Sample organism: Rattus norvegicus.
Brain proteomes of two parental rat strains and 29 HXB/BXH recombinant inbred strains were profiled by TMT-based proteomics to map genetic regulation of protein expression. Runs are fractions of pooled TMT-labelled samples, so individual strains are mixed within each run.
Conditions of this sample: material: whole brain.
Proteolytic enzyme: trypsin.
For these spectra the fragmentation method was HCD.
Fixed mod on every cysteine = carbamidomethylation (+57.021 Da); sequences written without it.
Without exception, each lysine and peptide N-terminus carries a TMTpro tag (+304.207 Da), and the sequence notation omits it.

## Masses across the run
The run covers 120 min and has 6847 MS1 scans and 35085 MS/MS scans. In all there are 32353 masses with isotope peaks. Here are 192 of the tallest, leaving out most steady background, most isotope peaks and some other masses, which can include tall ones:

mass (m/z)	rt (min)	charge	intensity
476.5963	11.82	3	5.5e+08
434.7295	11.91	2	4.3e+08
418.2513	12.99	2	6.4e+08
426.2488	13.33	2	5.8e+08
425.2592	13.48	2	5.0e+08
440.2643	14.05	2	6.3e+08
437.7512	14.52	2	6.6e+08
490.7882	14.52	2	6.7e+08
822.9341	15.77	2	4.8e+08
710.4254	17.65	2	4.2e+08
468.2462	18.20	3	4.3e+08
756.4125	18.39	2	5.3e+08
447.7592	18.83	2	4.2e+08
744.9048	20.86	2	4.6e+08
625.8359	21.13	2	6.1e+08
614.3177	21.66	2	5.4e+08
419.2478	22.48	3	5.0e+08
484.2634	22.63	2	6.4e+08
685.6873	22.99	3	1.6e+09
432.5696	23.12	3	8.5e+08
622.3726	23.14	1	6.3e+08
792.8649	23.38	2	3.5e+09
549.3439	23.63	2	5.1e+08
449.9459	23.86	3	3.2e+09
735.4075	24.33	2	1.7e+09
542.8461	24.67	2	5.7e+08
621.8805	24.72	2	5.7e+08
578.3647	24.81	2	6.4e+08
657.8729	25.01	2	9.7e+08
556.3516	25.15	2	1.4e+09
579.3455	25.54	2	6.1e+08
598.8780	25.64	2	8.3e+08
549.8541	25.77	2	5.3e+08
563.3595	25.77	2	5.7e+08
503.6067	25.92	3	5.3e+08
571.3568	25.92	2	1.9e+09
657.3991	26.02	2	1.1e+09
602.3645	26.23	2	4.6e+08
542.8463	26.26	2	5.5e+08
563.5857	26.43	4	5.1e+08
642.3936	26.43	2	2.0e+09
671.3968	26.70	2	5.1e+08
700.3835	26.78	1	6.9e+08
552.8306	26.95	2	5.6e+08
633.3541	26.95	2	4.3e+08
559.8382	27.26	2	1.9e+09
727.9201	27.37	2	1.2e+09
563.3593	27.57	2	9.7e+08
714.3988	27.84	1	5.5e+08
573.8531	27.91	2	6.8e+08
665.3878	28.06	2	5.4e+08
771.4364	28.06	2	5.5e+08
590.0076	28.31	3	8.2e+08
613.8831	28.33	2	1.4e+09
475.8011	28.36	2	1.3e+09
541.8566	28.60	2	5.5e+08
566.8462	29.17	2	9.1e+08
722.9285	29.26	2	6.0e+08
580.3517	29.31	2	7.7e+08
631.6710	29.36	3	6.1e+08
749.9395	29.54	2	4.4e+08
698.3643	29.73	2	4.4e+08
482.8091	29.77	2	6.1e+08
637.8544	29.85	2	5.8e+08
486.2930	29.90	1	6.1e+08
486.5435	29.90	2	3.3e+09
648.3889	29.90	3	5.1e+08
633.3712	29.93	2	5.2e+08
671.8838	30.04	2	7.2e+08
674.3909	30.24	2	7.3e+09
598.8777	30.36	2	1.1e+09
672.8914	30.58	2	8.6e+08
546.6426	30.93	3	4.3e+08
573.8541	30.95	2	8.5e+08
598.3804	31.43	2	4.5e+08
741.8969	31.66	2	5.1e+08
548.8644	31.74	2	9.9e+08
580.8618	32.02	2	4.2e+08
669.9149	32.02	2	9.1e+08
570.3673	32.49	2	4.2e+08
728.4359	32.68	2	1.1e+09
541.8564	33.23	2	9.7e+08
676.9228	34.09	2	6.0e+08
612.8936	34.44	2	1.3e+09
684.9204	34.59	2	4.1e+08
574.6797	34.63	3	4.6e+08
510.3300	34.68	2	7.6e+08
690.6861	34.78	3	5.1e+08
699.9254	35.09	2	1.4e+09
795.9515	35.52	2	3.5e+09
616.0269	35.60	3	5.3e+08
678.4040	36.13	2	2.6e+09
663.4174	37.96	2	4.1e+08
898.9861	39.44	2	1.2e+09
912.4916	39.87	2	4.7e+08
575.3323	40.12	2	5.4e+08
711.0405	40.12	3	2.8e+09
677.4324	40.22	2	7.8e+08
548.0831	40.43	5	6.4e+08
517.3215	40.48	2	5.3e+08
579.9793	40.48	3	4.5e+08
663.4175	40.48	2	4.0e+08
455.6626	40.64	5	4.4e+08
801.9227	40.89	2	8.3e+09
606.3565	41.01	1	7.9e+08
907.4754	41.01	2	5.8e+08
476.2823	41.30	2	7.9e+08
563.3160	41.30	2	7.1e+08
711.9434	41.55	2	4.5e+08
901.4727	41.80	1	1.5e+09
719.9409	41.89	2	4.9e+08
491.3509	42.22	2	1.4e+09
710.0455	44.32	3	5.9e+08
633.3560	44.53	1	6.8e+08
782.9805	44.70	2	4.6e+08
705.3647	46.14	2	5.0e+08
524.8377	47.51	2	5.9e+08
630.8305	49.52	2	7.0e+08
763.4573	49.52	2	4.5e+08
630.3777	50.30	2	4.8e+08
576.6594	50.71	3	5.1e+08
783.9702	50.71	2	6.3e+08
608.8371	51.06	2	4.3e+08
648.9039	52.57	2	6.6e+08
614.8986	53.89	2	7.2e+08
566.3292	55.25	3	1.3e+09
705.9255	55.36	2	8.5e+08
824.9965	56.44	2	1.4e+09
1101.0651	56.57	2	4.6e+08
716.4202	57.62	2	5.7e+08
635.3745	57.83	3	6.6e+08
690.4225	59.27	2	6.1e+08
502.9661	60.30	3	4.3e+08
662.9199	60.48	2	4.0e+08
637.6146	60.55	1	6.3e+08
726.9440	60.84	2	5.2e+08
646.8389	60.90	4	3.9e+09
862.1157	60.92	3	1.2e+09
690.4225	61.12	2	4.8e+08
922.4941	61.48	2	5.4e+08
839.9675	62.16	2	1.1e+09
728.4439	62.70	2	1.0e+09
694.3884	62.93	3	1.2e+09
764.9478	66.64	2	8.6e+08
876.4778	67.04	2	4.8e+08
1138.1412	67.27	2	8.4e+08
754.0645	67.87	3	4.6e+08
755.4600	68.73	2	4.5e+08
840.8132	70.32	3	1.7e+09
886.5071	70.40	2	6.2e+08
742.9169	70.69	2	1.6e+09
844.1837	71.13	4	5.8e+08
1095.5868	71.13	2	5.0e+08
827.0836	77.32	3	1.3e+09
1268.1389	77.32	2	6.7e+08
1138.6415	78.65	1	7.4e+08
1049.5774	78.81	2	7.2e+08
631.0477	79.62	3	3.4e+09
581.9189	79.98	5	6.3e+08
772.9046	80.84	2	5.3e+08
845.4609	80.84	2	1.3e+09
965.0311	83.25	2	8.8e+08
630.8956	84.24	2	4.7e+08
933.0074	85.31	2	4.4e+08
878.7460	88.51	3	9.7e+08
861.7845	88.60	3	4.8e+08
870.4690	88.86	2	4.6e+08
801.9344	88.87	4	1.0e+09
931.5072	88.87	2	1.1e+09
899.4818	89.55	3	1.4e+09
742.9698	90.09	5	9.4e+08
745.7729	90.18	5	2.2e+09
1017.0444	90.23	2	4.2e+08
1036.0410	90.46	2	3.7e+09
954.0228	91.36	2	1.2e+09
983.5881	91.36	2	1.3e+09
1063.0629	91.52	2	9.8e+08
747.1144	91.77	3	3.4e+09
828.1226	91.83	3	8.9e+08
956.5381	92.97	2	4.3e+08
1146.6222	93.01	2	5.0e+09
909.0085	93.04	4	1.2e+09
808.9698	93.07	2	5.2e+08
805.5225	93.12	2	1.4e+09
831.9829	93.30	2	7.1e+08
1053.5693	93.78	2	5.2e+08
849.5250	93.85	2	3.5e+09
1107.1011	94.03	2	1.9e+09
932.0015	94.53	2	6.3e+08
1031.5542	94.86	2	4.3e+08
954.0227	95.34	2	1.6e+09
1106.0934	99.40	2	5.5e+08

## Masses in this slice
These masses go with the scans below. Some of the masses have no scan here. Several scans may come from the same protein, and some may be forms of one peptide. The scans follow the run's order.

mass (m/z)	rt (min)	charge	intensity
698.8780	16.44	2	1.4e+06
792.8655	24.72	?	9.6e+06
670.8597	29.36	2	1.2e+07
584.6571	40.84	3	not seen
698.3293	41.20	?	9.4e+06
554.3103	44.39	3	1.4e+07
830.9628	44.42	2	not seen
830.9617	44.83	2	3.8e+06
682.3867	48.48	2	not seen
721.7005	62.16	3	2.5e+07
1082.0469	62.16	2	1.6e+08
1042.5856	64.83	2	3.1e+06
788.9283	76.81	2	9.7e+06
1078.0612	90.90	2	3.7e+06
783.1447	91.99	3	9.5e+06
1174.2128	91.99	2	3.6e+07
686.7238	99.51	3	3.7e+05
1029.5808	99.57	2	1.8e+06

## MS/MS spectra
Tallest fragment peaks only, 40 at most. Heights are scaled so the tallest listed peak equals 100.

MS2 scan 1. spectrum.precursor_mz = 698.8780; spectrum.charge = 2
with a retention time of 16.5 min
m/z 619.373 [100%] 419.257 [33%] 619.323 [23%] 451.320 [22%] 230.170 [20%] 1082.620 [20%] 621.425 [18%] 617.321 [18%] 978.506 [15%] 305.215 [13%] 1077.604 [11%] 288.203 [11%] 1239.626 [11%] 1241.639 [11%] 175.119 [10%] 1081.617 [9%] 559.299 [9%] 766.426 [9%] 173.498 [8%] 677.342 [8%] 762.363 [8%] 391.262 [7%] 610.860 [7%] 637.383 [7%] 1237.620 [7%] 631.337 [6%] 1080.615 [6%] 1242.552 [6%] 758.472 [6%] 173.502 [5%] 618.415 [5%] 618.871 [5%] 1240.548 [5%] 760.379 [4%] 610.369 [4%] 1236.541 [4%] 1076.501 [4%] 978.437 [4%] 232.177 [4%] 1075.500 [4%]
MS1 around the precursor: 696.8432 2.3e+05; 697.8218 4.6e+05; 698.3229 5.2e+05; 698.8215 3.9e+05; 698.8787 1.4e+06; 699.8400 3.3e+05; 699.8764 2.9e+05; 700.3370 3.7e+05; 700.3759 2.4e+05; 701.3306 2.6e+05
Labelled peaks:
  305.215 intact tag
  391.262 a(1)
  419.257 b(1)
  451.320 y(1)
  619.373 y(3)-H2O
  631.337 b(3)
  637.383 y(3)
  760.379 b(4)
  766.426 y(4)
  978.506 y(6)
Match: NPDEGEK
Certainty: good

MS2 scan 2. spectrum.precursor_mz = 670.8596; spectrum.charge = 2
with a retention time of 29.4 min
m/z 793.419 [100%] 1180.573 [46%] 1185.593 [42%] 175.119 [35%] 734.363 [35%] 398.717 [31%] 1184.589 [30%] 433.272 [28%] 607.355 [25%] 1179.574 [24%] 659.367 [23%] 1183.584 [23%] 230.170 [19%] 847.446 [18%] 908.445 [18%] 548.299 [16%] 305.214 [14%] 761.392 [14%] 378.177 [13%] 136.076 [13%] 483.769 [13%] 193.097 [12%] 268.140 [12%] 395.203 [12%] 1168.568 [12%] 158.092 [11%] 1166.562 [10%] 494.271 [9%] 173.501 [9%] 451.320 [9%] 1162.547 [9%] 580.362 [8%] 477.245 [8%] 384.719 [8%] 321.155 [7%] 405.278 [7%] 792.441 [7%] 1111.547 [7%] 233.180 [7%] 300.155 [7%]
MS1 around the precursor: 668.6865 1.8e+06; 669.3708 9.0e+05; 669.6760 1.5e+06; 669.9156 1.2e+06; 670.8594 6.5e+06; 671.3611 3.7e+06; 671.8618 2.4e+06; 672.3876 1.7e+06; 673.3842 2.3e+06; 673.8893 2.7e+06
Labelled peaks:
  136.076 Imm-Y
  158.092 y(1)-NH3
  175.119 y(1)
  300.155 int(GEL)
  305.214 intact tag
  321.155 y(2)-NH3
  378.177 y(3)-NH3
  395.203 y(3)
  405.278 a(1)
  433.272 b(1)
  477.245 y(4)-NH3
  494.271 y(4)
  548.299 b(2)
  607.355 y(5)
  734.363 b(4)
  793.419 y(7)
  847.446 b(5)
  908.445 y(8)
Match: QDGELVGYR
Certainty: firm

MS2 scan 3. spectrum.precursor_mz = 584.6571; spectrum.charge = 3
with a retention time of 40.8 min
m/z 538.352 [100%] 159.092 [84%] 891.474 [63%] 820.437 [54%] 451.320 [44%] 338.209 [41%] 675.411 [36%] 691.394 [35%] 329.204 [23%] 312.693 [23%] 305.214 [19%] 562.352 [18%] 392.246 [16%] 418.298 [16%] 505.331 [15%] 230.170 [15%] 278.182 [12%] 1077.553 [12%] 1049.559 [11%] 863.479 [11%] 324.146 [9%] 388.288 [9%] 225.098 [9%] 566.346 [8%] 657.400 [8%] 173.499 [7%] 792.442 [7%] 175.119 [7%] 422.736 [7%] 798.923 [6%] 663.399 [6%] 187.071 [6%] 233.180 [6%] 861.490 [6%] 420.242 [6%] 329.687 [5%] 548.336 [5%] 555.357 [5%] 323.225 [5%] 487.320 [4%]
Labelled peaks:
  159.092 Imm-W
  187.071 int(GE)
  225.098 int(HS)
  305.214 intact tag
  324.146 int(WH)
  329.204 y(3)-H2O++
  338.209 y(3)++
  392.246 b(1)
  422.736 y(4)-NH3++
  451.320 y(1)
  487.320 b(2)-H2O
  505.331 b(2)
  538.352 y(2)
  562.352 b(3)
  657.400 y(3)-H2O
  663.399 a(4)
  675.411 y(3)
  691.394 b(4)
  792.442 a(5)
  820.437 b(5)
  861.490 y(4)
  863.479 a(6)
  891.474 b(6)
  1049.559 a(7)
  1077.553 b(7)
Match: SLGEEAWHSK
Certainty: firm

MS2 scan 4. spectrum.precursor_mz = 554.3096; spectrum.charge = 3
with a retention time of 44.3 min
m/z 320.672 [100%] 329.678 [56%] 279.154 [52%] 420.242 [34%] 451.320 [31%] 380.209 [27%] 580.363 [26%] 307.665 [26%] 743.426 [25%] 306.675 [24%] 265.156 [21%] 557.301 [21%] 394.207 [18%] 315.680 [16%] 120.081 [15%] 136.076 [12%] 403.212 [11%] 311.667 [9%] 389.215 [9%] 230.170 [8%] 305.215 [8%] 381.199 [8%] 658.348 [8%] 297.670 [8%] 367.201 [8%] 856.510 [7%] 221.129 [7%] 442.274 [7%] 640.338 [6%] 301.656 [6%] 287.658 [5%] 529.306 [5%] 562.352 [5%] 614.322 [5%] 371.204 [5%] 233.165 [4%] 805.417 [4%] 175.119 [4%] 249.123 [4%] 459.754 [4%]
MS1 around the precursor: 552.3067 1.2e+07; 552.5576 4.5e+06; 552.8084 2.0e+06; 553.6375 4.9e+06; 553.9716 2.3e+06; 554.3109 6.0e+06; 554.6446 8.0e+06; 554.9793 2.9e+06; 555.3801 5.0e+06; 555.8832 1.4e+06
Labelled peaks:
  120.081 Imm-F
  136.076 Imm-Y
  221.129 int(TF-CO)
  249.123 int(TF)
  279.154 b(2)++
  305.215 intact tag
  320.672 b(3)-H2O++
  329.678 b(3)++
  394.207 b(4)-H2O++
  403.212 b(4)++
  420.242 b(1)
  451.320 y(1)
  459.754 b(5)++
  529.306 a(2)
  557.301 b(2)
  562.352 y(2)-H2O
  580.363 y(2)
  640.338 b(3)-H2O
  658.348 b(3)
  743.426 y(3)
  805.417 b(4)
  856.510 y(4)
Match: DHTFLYEK
Certainty: firm

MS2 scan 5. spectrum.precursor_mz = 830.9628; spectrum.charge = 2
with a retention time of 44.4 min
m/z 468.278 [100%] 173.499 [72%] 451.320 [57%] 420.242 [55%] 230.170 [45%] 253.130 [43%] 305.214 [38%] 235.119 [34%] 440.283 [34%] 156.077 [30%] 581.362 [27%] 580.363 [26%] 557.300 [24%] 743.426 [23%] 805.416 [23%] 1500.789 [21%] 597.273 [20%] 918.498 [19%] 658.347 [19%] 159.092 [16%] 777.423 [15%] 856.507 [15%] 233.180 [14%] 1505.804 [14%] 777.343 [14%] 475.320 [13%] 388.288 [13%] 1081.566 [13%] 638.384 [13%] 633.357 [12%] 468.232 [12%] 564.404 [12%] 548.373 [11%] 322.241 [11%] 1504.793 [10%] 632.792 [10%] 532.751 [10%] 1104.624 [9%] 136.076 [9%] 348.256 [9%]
Same neutral mass as scan 4, in a different charge state and at about the same time. The peaks in common include that scan's b(1), b(2), b(3), b(4), y(1), y(2), y(3) and y(4).
Labelled peaks:
  136.076 Imm-Y
  305.214 intact tag
  420.242 b(1)
  451.320 y(1)
  557.300 b(2)
  580.363 y(2)
  658.347 b(3)
  743.426 y(3)
  777.423 a(4)
  805.416 b(4)
  856.507 y(4)
  918.498 b(5)
  1081.566 b(6)
  1104.624 y(6)
Match: DHTFLYEK
Certainty: firm

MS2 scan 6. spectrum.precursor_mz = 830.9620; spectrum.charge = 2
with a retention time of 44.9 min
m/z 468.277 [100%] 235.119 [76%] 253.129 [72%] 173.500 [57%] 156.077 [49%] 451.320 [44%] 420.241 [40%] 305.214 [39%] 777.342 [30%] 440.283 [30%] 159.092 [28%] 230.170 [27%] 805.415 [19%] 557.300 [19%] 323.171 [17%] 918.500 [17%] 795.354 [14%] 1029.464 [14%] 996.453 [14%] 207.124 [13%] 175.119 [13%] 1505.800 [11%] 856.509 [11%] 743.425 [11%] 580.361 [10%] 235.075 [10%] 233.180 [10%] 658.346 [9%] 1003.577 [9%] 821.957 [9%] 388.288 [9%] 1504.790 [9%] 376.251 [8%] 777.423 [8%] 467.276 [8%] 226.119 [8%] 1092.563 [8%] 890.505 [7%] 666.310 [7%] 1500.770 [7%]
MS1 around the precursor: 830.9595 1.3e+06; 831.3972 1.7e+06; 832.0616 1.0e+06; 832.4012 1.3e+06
The same precursor as scan 5 and at about the same time. The peaks in common include scan 5's b(2), b(3), b(4), b(5), y(1), y(2), y(3) and y(4).
Labelled peaks:
  305.214 intact tag
  420.241 b(1)
  451.320 y(1)
  557.300 b(2)
  580.361 y(2)
  658.346 b(3)
  743.425 y(3)
  777.423 a(4)
  805.415 b(4)
  821.957 prec-H2O++
  856.509 y(4)
  890.505 a(5)
  918.500 b(5)
  1003.577 y(5)
Match: DHTFLYEK
Certainty: firm

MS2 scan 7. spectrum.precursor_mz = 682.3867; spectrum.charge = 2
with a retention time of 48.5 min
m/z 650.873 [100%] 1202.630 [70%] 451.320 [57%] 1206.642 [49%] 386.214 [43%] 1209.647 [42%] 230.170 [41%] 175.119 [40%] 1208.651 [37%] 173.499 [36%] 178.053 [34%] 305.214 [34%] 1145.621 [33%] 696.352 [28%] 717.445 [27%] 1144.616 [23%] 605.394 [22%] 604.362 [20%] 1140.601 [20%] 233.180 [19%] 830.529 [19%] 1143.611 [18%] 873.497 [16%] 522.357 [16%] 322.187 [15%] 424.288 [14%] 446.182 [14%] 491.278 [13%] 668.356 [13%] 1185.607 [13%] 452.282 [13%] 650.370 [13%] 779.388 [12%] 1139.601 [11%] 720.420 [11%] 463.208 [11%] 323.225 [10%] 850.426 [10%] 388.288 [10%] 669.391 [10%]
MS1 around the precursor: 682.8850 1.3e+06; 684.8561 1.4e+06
Labelled peaks:
  175.119 y(1)
  305.214 intact tag
  446.182 y(3)-NH3
  463.208 y(3)
  491.278 b(2)
  604.362 b(3)
  717.445 b(4)
  830.529 b(5)
  873.497 y(7)
Match: GELLLACQR
Certainty: firm

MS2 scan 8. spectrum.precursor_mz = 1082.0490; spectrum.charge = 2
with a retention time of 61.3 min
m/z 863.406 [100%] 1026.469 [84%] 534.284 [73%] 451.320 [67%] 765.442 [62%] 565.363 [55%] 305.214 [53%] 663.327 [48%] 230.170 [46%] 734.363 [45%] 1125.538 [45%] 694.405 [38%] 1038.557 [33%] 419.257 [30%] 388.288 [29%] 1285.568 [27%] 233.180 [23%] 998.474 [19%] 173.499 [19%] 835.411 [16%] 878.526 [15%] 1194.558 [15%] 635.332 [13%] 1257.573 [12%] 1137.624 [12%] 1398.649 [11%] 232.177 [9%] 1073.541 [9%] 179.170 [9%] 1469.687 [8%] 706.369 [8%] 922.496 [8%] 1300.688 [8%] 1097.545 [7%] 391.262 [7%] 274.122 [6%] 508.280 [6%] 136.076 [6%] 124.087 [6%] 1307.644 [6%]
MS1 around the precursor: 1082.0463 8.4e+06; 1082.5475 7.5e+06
Labelled peaks:
  136.076 Imm-Y
  274.122 int(CI)
  305.214 intact tag
  391.262 a(1)
  419.257 b(1)
  451.320 y(1)
  534.284 b(2)
  565.363 y(2)
  635.332 a(3)
  663.327 b(3)
  694.405 y(3)
  706.369 y(9)-H2O++
  734.363 b(4)
  765.442 y(4)
  835.411 a(5)
  863.406 b(5)
  878.526 y(5)
  998.474 a(6)
  1026.469 b(6)
  1038.557 y(6)
  1073.541 prec-NH3++
  1097.545 a(7)
  1125.538 b(7)
  1137.624 y(7)
  1257.573 a(8)
  1285.568 b(8)
  1300.688 y(8)
  1398.649 b(9)
  1469.687 b(10)
Match: NDEAEYVCIAENK
Certainty: firm

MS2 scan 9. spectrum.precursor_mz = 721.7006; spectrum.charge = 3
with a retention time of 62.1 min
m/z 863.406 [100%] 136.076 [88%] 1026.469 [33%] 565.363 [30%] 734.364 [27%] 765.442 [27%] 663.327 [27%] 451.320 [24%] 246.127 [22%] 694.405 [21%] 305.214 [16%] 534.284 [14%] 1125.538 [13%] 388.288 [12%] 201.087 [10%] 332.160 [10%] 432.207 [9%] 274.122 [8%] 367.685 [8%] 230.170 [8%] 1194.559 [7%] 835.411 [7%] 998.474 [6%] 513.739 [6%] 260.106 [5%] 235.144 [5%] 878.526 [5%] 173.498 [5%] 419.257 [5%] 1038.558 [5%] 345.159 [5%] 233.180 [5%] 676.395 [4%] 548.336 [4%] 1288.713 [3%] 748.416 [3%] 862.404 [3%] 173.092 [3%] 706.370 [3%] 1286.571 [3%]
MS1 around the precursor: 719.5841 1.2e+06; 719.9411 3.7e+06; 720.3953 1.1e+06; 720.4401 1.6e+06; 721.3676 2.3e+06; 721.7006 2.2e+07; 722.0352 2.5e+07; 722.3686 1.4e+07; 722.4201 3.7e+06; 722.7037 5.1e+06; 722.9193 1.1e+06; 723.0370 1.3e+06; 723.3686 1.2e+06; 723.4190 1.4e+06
The same neutral mass as scan 8, in a different charge state. Recurring here: that scan's b(6), b(7), y(1), y(2), y(3), y(4), y(5) and y(6).
Labelled peaks:
  136.076 Imm-Y
  173.092 int(EA-CO)
  201.087 int(EA)
  246.127 int(CI-CO)
  260.106 int(VC)
  274.122 int(CI)
  305.214 intact tag
  345.159 int(CIA)
  419.257 b(1)
  451.320 y(1)
  534.284 b(2)
  548.336 y(2)-NH3
  565.363 y(2)
  663.327 b(3)
  676.395 y(3)-H2O
  694.405 y(3)
  706.370 y(9)-H2O++
  734.364 b(4)
  748.416 y(4)-NH3
  765.442 y(4)
  835.411 a(5)
  863.406 b(5)
  878.526 y(5)
  998.474 a(6)
  1026.469 b(6)
  1038.558 y(6)
  1125.538 b(7)
Match: NDEAEYVCIAENK
Certainty: firm

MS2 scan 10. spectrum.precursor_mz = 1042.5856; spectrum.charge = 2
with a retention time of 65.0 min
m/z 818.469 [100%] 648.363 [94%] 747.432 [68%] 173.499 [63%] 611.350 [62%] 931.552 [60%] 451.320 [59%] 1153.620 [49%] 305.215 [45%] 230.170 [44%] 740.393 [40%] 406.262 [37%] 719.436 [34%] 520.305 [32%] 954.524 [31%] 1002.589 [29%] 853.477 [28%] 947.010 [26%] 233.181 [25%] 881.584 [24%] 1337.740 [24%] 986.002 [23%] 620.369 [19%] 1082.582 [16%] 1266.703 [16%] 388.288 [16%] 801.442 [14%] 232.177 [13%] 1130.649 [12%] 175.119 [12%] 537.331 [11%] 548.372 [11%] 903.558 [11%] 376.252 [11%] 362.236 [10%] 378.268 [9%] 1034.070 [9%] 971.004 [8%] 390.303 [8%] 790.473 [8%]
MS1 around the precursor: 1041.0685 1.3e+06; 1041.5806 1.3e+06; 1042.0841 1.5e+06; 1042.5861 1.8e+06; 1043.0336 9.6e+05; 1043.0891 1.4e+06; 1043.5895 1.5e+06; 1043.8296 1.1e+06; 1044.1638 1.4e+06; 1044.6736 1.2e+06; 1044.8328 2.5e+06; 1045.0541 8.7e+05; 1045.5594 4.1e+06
Labelled peaks:
  305.215 intact tag
  378.268 a(1)
  406.262 b(1)
  451.320 y(1)
  520.305 b(2)
  611.350 y(2)
  620.369 a(3)
  648.363 b(3)
  719.436 a(4)
  740.393 y(3)
  747.432 b(4)
  790.473 a(5)
  801.442 b(5)-NH3
  818.469 b(5)
  853.477 y(4)
  903.558 a(6)
  931.552 b(6)
  954.524 y(5)
  1002.589 b(7)
  1034.070 prec-NH3++
  1082.582 y(6)
  1130.649 b(8)
  1153.620 y(7)
  1266.703 y(8)
  1337.740 y(9)
Match: TNQVAIAQTLECK
Certainty: firm

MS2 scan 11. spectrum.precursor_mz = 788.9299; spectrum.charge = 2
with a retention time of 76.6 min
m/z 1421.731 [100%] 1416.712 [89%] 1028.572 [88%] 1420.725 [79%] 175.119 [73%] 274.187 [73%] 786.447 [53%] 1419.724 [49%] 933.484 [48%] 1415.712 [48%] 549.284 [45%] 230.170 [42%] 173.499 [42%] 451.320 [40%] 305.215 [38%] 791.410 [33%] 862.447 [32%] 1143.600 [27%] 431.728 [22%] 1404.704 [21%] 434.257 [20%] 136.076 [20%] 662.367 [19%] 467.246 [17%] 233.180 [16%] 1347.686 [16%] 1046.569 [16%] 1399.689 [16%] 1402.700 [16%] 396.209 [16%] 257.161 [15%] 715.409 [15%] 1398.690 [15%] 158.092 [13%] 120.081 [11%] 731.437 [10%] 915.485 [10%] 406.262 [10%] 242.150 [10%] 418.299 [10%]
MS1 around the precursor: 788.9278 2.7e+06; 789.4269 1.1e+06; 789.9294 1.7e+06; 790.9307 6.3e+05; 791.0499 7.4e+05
Labelled peaks:
  158.092 y(1)-NH3
  175.119 y(1)
  242.150 int(LQ)
  257.161 y(2)-NH3
  274.187 y(2)
  305.215 intact tag
  406.262 a(1)
  434.257 b(1)
  549.284 b(2)
  662.367 b(3)
  715.409 y(6)
  786.447 y(7)
  791.410 b(4)
  862.447 b(5)
  915.485 y(8)
  933.484 b(6)
  1028.572 y(9)
  1046.569 b(7)
  1143.600 y(10)
Match: EDLEAALQEVR
Certainty: firm

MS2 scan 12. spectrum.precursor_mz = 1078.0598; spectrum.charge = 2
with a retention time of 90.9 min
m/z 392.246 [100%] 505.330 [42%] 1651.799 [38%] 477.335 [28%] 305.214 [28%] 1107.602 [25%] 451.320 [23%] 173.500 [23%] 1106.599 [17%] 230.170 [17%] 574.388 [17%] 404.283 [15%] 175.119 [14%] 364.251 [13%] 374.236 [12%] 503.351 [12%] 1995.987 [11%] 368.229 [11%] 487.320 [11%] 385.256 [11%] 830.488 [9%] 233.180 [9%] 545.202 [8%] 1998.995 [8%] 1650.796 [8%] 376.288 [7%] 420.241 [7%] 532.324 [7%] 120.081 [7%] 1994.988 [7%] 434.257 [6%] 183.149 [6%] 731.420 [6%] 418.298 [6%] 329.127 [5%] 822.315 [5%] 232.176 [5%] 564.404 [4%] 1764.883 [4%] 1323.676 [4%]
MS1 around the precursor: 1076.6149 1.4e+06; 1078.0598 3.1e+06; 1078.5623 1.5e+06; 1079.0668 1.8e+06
Labelled peaks:
  120.081 Imm-F
  175.119 y(1)
  305.214 intact tag
  329.127 int(PAC)
  364.251 a(1)
  368.229 y(3)-NH3
  385.256 y(3)
  392.246 b(1)
  477.335 a(2)
  487.320 b(2)-H2O
  505.330 b(2)
  532.324 y(4)
  545.202 int(PACTD)
  574.388 a(3)
  731.420 y(6)
  830.488 y(7)
  1106.599 y(9)
  1650.796 y(14)
Match: SIPACTDFEVAQFPLR
Certainty: firm

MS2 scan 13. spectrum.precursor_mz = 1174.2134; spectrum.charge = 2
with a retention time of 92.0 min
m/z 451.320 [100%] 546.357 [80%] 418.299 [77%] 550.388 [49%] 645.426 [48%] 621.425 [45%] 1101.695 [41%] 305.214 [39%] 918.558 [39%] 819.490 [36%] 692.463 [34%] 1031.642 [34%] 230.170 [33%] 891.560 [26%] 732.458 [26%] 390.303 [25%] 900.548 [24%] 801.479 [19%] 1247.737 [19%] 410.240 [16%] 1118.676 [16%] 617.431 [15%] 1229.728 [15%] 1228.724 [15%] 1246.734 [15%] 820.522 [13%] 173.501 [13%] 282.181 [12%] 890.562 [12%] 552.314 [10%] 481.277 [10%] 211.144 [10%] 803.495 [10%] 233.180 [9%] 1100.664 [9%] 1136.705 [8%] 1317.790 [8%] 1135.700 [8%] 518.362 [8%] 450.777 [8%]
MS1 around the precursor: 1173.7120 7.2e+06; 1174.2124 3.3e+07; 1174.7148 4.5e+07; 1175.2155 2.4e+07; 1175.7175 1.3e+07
Labelled peaks:
  211.144 int(PL)
  282.181 int(PLA)
  305.214 intact tag
  390.303 a(1)
  410.240 int(QPLA)
  418.299 b(1)
  451.320 y(1)
  481.277 int(PLAQA)
  518.362 a(2)
  546.357 b(2)
  550.388 y(2)
  552.314 int(PLAQAA)
  617.431 a(3)
  621.425 y(3)
  645.426 b(3)
  692.463 y(4)
  732.458 b(4)
  801.479 b(5)-H2O
  803.495 y(5)-NH3
  819.490 b(5)
  820.522 y(5)
  890.562 a(6)
  891.560 y(6)
  900.548 b(6)-H2O
  918.558 b(6)
  1031.642 b(7)
  1100.664 b(8)-H2O
  1101.695 y(8)
  1118.676 b(8)
  1228.724 b(9)-H2O
  1229.728 b(9)-H2O isotope
  1246.734 b(9)
  1247.737 b(9) isotope
Match: LQVSSVLSQPLAQAAVK
Certainty: firm

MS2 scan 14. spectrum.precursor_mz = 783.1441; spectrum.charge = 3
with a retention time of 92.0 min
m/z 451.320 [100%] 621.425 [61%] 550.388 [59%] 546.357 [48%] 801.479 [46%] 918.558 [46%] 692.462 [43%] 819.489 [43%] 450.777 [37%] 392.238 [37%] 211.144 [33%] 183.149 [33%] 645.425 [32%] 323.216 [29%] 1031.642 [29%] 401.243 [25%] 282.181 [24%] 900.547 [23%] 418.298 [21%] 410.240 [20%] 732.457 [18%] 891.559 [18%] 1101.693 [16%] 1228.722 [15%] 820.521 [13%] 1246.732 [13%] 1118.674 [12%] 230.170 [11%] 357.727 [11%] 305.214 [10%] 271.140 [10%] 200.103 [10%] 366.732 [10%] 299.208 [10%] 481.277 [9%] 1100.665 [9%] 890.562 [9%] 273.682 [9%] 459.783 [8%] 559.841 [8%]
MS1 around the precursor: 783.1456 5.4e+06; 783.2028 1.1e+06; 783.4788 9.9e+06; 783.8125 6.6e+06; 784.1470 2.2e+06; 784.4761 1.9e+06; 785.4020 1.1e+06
Same neutral mass as scan 13, at another charge and at about the same time. The peaks in common include that scan's b(9), y(1), y(2), y(3), y(4), y(5), y(6) and y(8).
Labelled peaks:
  183.149 int(PL-CO)
  200.103 int(AQ)
  211.144 int(PL)
  271.140 int(AQA)
  282.181 int(PLA)
  305.214 intact tag
  410.240 int(QPLA)
  418.298 b(1)
  451.320 y(1)
  481.277 int(PLAQA)
  546.357 b(2)
  550.388 y(2)
  621.425 y(3)
  645.425 b(3)
  692.462 y(4)
  732.457 b(4)
  801.479 b(5)-H2O
  819.489 b(5)
  820.521 y(5)
  890.562 a(6)
  891.559 y(6)
  900.547 b(6)-H2O
  918.558 b(6)
  1031.642 b(7)
  1100.665 b(8)-H2O
  1101.693 y(8)
  1118.674 b(8)
  1228.722 b(9)-H2O
  1246.732 b(9)
Match: LQVSSVLSQPLAQAAVK
Certainty: firm

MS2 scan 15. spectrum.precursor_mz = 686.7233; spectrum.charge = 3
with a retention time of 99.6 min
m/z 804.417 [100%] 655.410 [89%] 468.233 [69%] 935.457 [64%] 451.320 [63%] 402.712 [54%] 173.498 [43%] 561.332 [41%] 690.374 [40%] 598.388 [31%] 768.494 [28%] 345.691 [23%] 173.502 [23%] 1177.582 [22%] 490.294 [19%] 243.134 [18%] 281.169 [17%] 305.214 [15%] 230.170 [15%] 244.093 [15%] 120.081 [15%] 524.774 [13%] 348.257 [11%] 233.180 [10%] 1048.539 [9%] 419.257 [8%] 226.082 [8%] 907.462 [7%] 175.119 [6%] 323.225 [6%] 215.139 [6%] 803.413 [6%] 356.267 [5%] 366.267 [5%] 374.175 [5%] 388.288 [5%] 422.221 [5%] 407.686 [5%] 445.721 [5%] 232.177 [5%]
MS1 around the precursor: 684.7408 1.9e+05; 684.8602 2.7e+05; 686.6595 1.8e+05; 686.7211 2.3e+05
Labelled peaks:
  120.081 Imm-F
  215.139 int(LE-CO)
  226.082 int(EN-H2O)
  243.134 int(LE)
  244.093 int(EN)
  305.214 intact tag
  374.175 int(MLE)
  419.257 b(1)
  451.320 y(1)
  490.294 b(2)
  561.332 b(3)
  598.388 y(2)
  655.410 y(3)
  690.374 b(4)
  768.494 y(4)
  804.417 b(5)
  907.462 a(6)
  935.457 b(6)
  1048.539 b(7)
  1177.582 b(8)
Match: NAAENMLEILGFK
Certainty: firm

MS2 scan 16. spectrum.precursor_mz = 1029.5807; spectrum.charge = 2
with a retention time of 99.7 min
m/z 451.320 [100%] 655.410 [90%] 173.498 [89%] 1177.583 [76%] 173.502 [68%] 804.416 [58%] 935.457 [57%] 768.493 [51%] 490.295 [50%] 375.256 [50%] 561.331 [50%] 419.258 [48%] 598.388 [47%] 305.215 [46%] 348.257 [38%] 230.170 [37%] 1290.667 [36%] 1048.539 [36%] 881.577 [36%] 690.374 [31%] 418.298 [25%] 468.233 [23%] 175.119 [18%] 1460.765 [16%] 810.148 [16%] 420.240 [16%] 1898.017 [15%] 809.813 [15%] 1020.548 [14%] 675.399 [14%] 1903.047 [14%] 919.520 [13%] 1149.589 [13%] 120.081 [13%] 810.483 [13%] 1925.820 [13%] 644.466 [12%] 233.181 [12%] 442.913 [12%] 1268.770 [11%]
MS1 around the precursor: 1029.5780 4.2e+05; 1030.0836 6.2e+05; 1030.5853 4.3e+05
The same neutral mass as scan 15, in a different charge state and at about the same time. The peaks in common include scan 15's b(5), b(6), b(7), b(8), y(1), y(2), y(3) and y(4).
Labelled peaks:
  120.081 Imm-F
  305.215 intact tag
  419.258 b(1)
  451.320 y(1)
  490.295 b(2)
  561.331 b(3)
  598.388 y(2)
  655.410 y(3)
  690.374 b(4)
  768.493 y(4)
  804.416 b(5)
  881.577 y(5)
  935.457 b(6)
  1020.548 a(7)
  1048.539 b(7)
  1149.589 a(8)
  1177.583 b(8)
  1290.667 b(9)
  1460.765 b(11)
Match: NAAENMLEILGFK
Certainty: firm

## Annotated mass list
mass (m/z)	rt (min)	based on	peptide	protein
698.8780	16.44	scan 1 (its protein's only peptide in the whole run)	NPDEGEK	Dnaja4 (rests on one peptide)
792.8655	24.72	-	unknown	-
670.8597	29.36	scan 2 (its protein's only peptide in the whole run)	QDGELVGYR	Mertk (rests on one peptide)
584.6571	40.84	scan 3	SLGEEAWHSK	Ncam1
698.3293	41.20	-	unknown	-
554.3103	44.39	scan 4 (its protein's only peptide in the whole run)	DHTFLYEK	Erg28 (rests on one peptide)
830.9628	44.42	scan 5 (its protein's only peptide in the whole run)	DHTFLYEK	Erg28 (rests on one peptide)
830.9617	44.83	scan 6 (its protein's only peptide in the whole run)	DHTFLYEK	Erg28 (rests on one peptide)
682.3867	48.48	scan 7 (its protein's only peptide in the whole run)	GELLLACQR	Akap9 (rests on one peptide)
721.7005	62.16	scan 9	NDEAEYVCIAENK	Ncam1
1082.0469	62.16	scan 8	NDEAEYVCIAENK	Ncam1
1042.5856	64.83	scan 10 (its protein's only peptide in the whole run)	TNQVAIAQTLECK	Noct (rests on one peptide)
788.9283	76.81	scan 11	EDLEAALQEVR	Ctnna3
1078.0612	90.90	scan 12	SIPACTDFEVAQFPLR	Sparcl1
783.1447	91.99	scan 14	LQVSSVLSQPLAQAAVK	Rpn2
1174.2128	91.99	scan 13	LQVSSVLSQPLAQAAVK	Rpn2
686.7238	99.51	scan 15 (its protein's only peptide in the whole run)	NAAENMLEILGFK	Stau1 (rests on one peptide)
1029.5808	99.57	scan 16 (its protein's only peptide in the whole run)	NAAENMLEILGFK	Stau1 (rests on one peptide)

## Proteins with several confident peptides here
- Scans 3, 8 and 9: 2 peptides of Neural cell adhesion molecule 1 (Ncam1, P13596). These scans cover residues 281-293 and 550-559 of its 858 residues.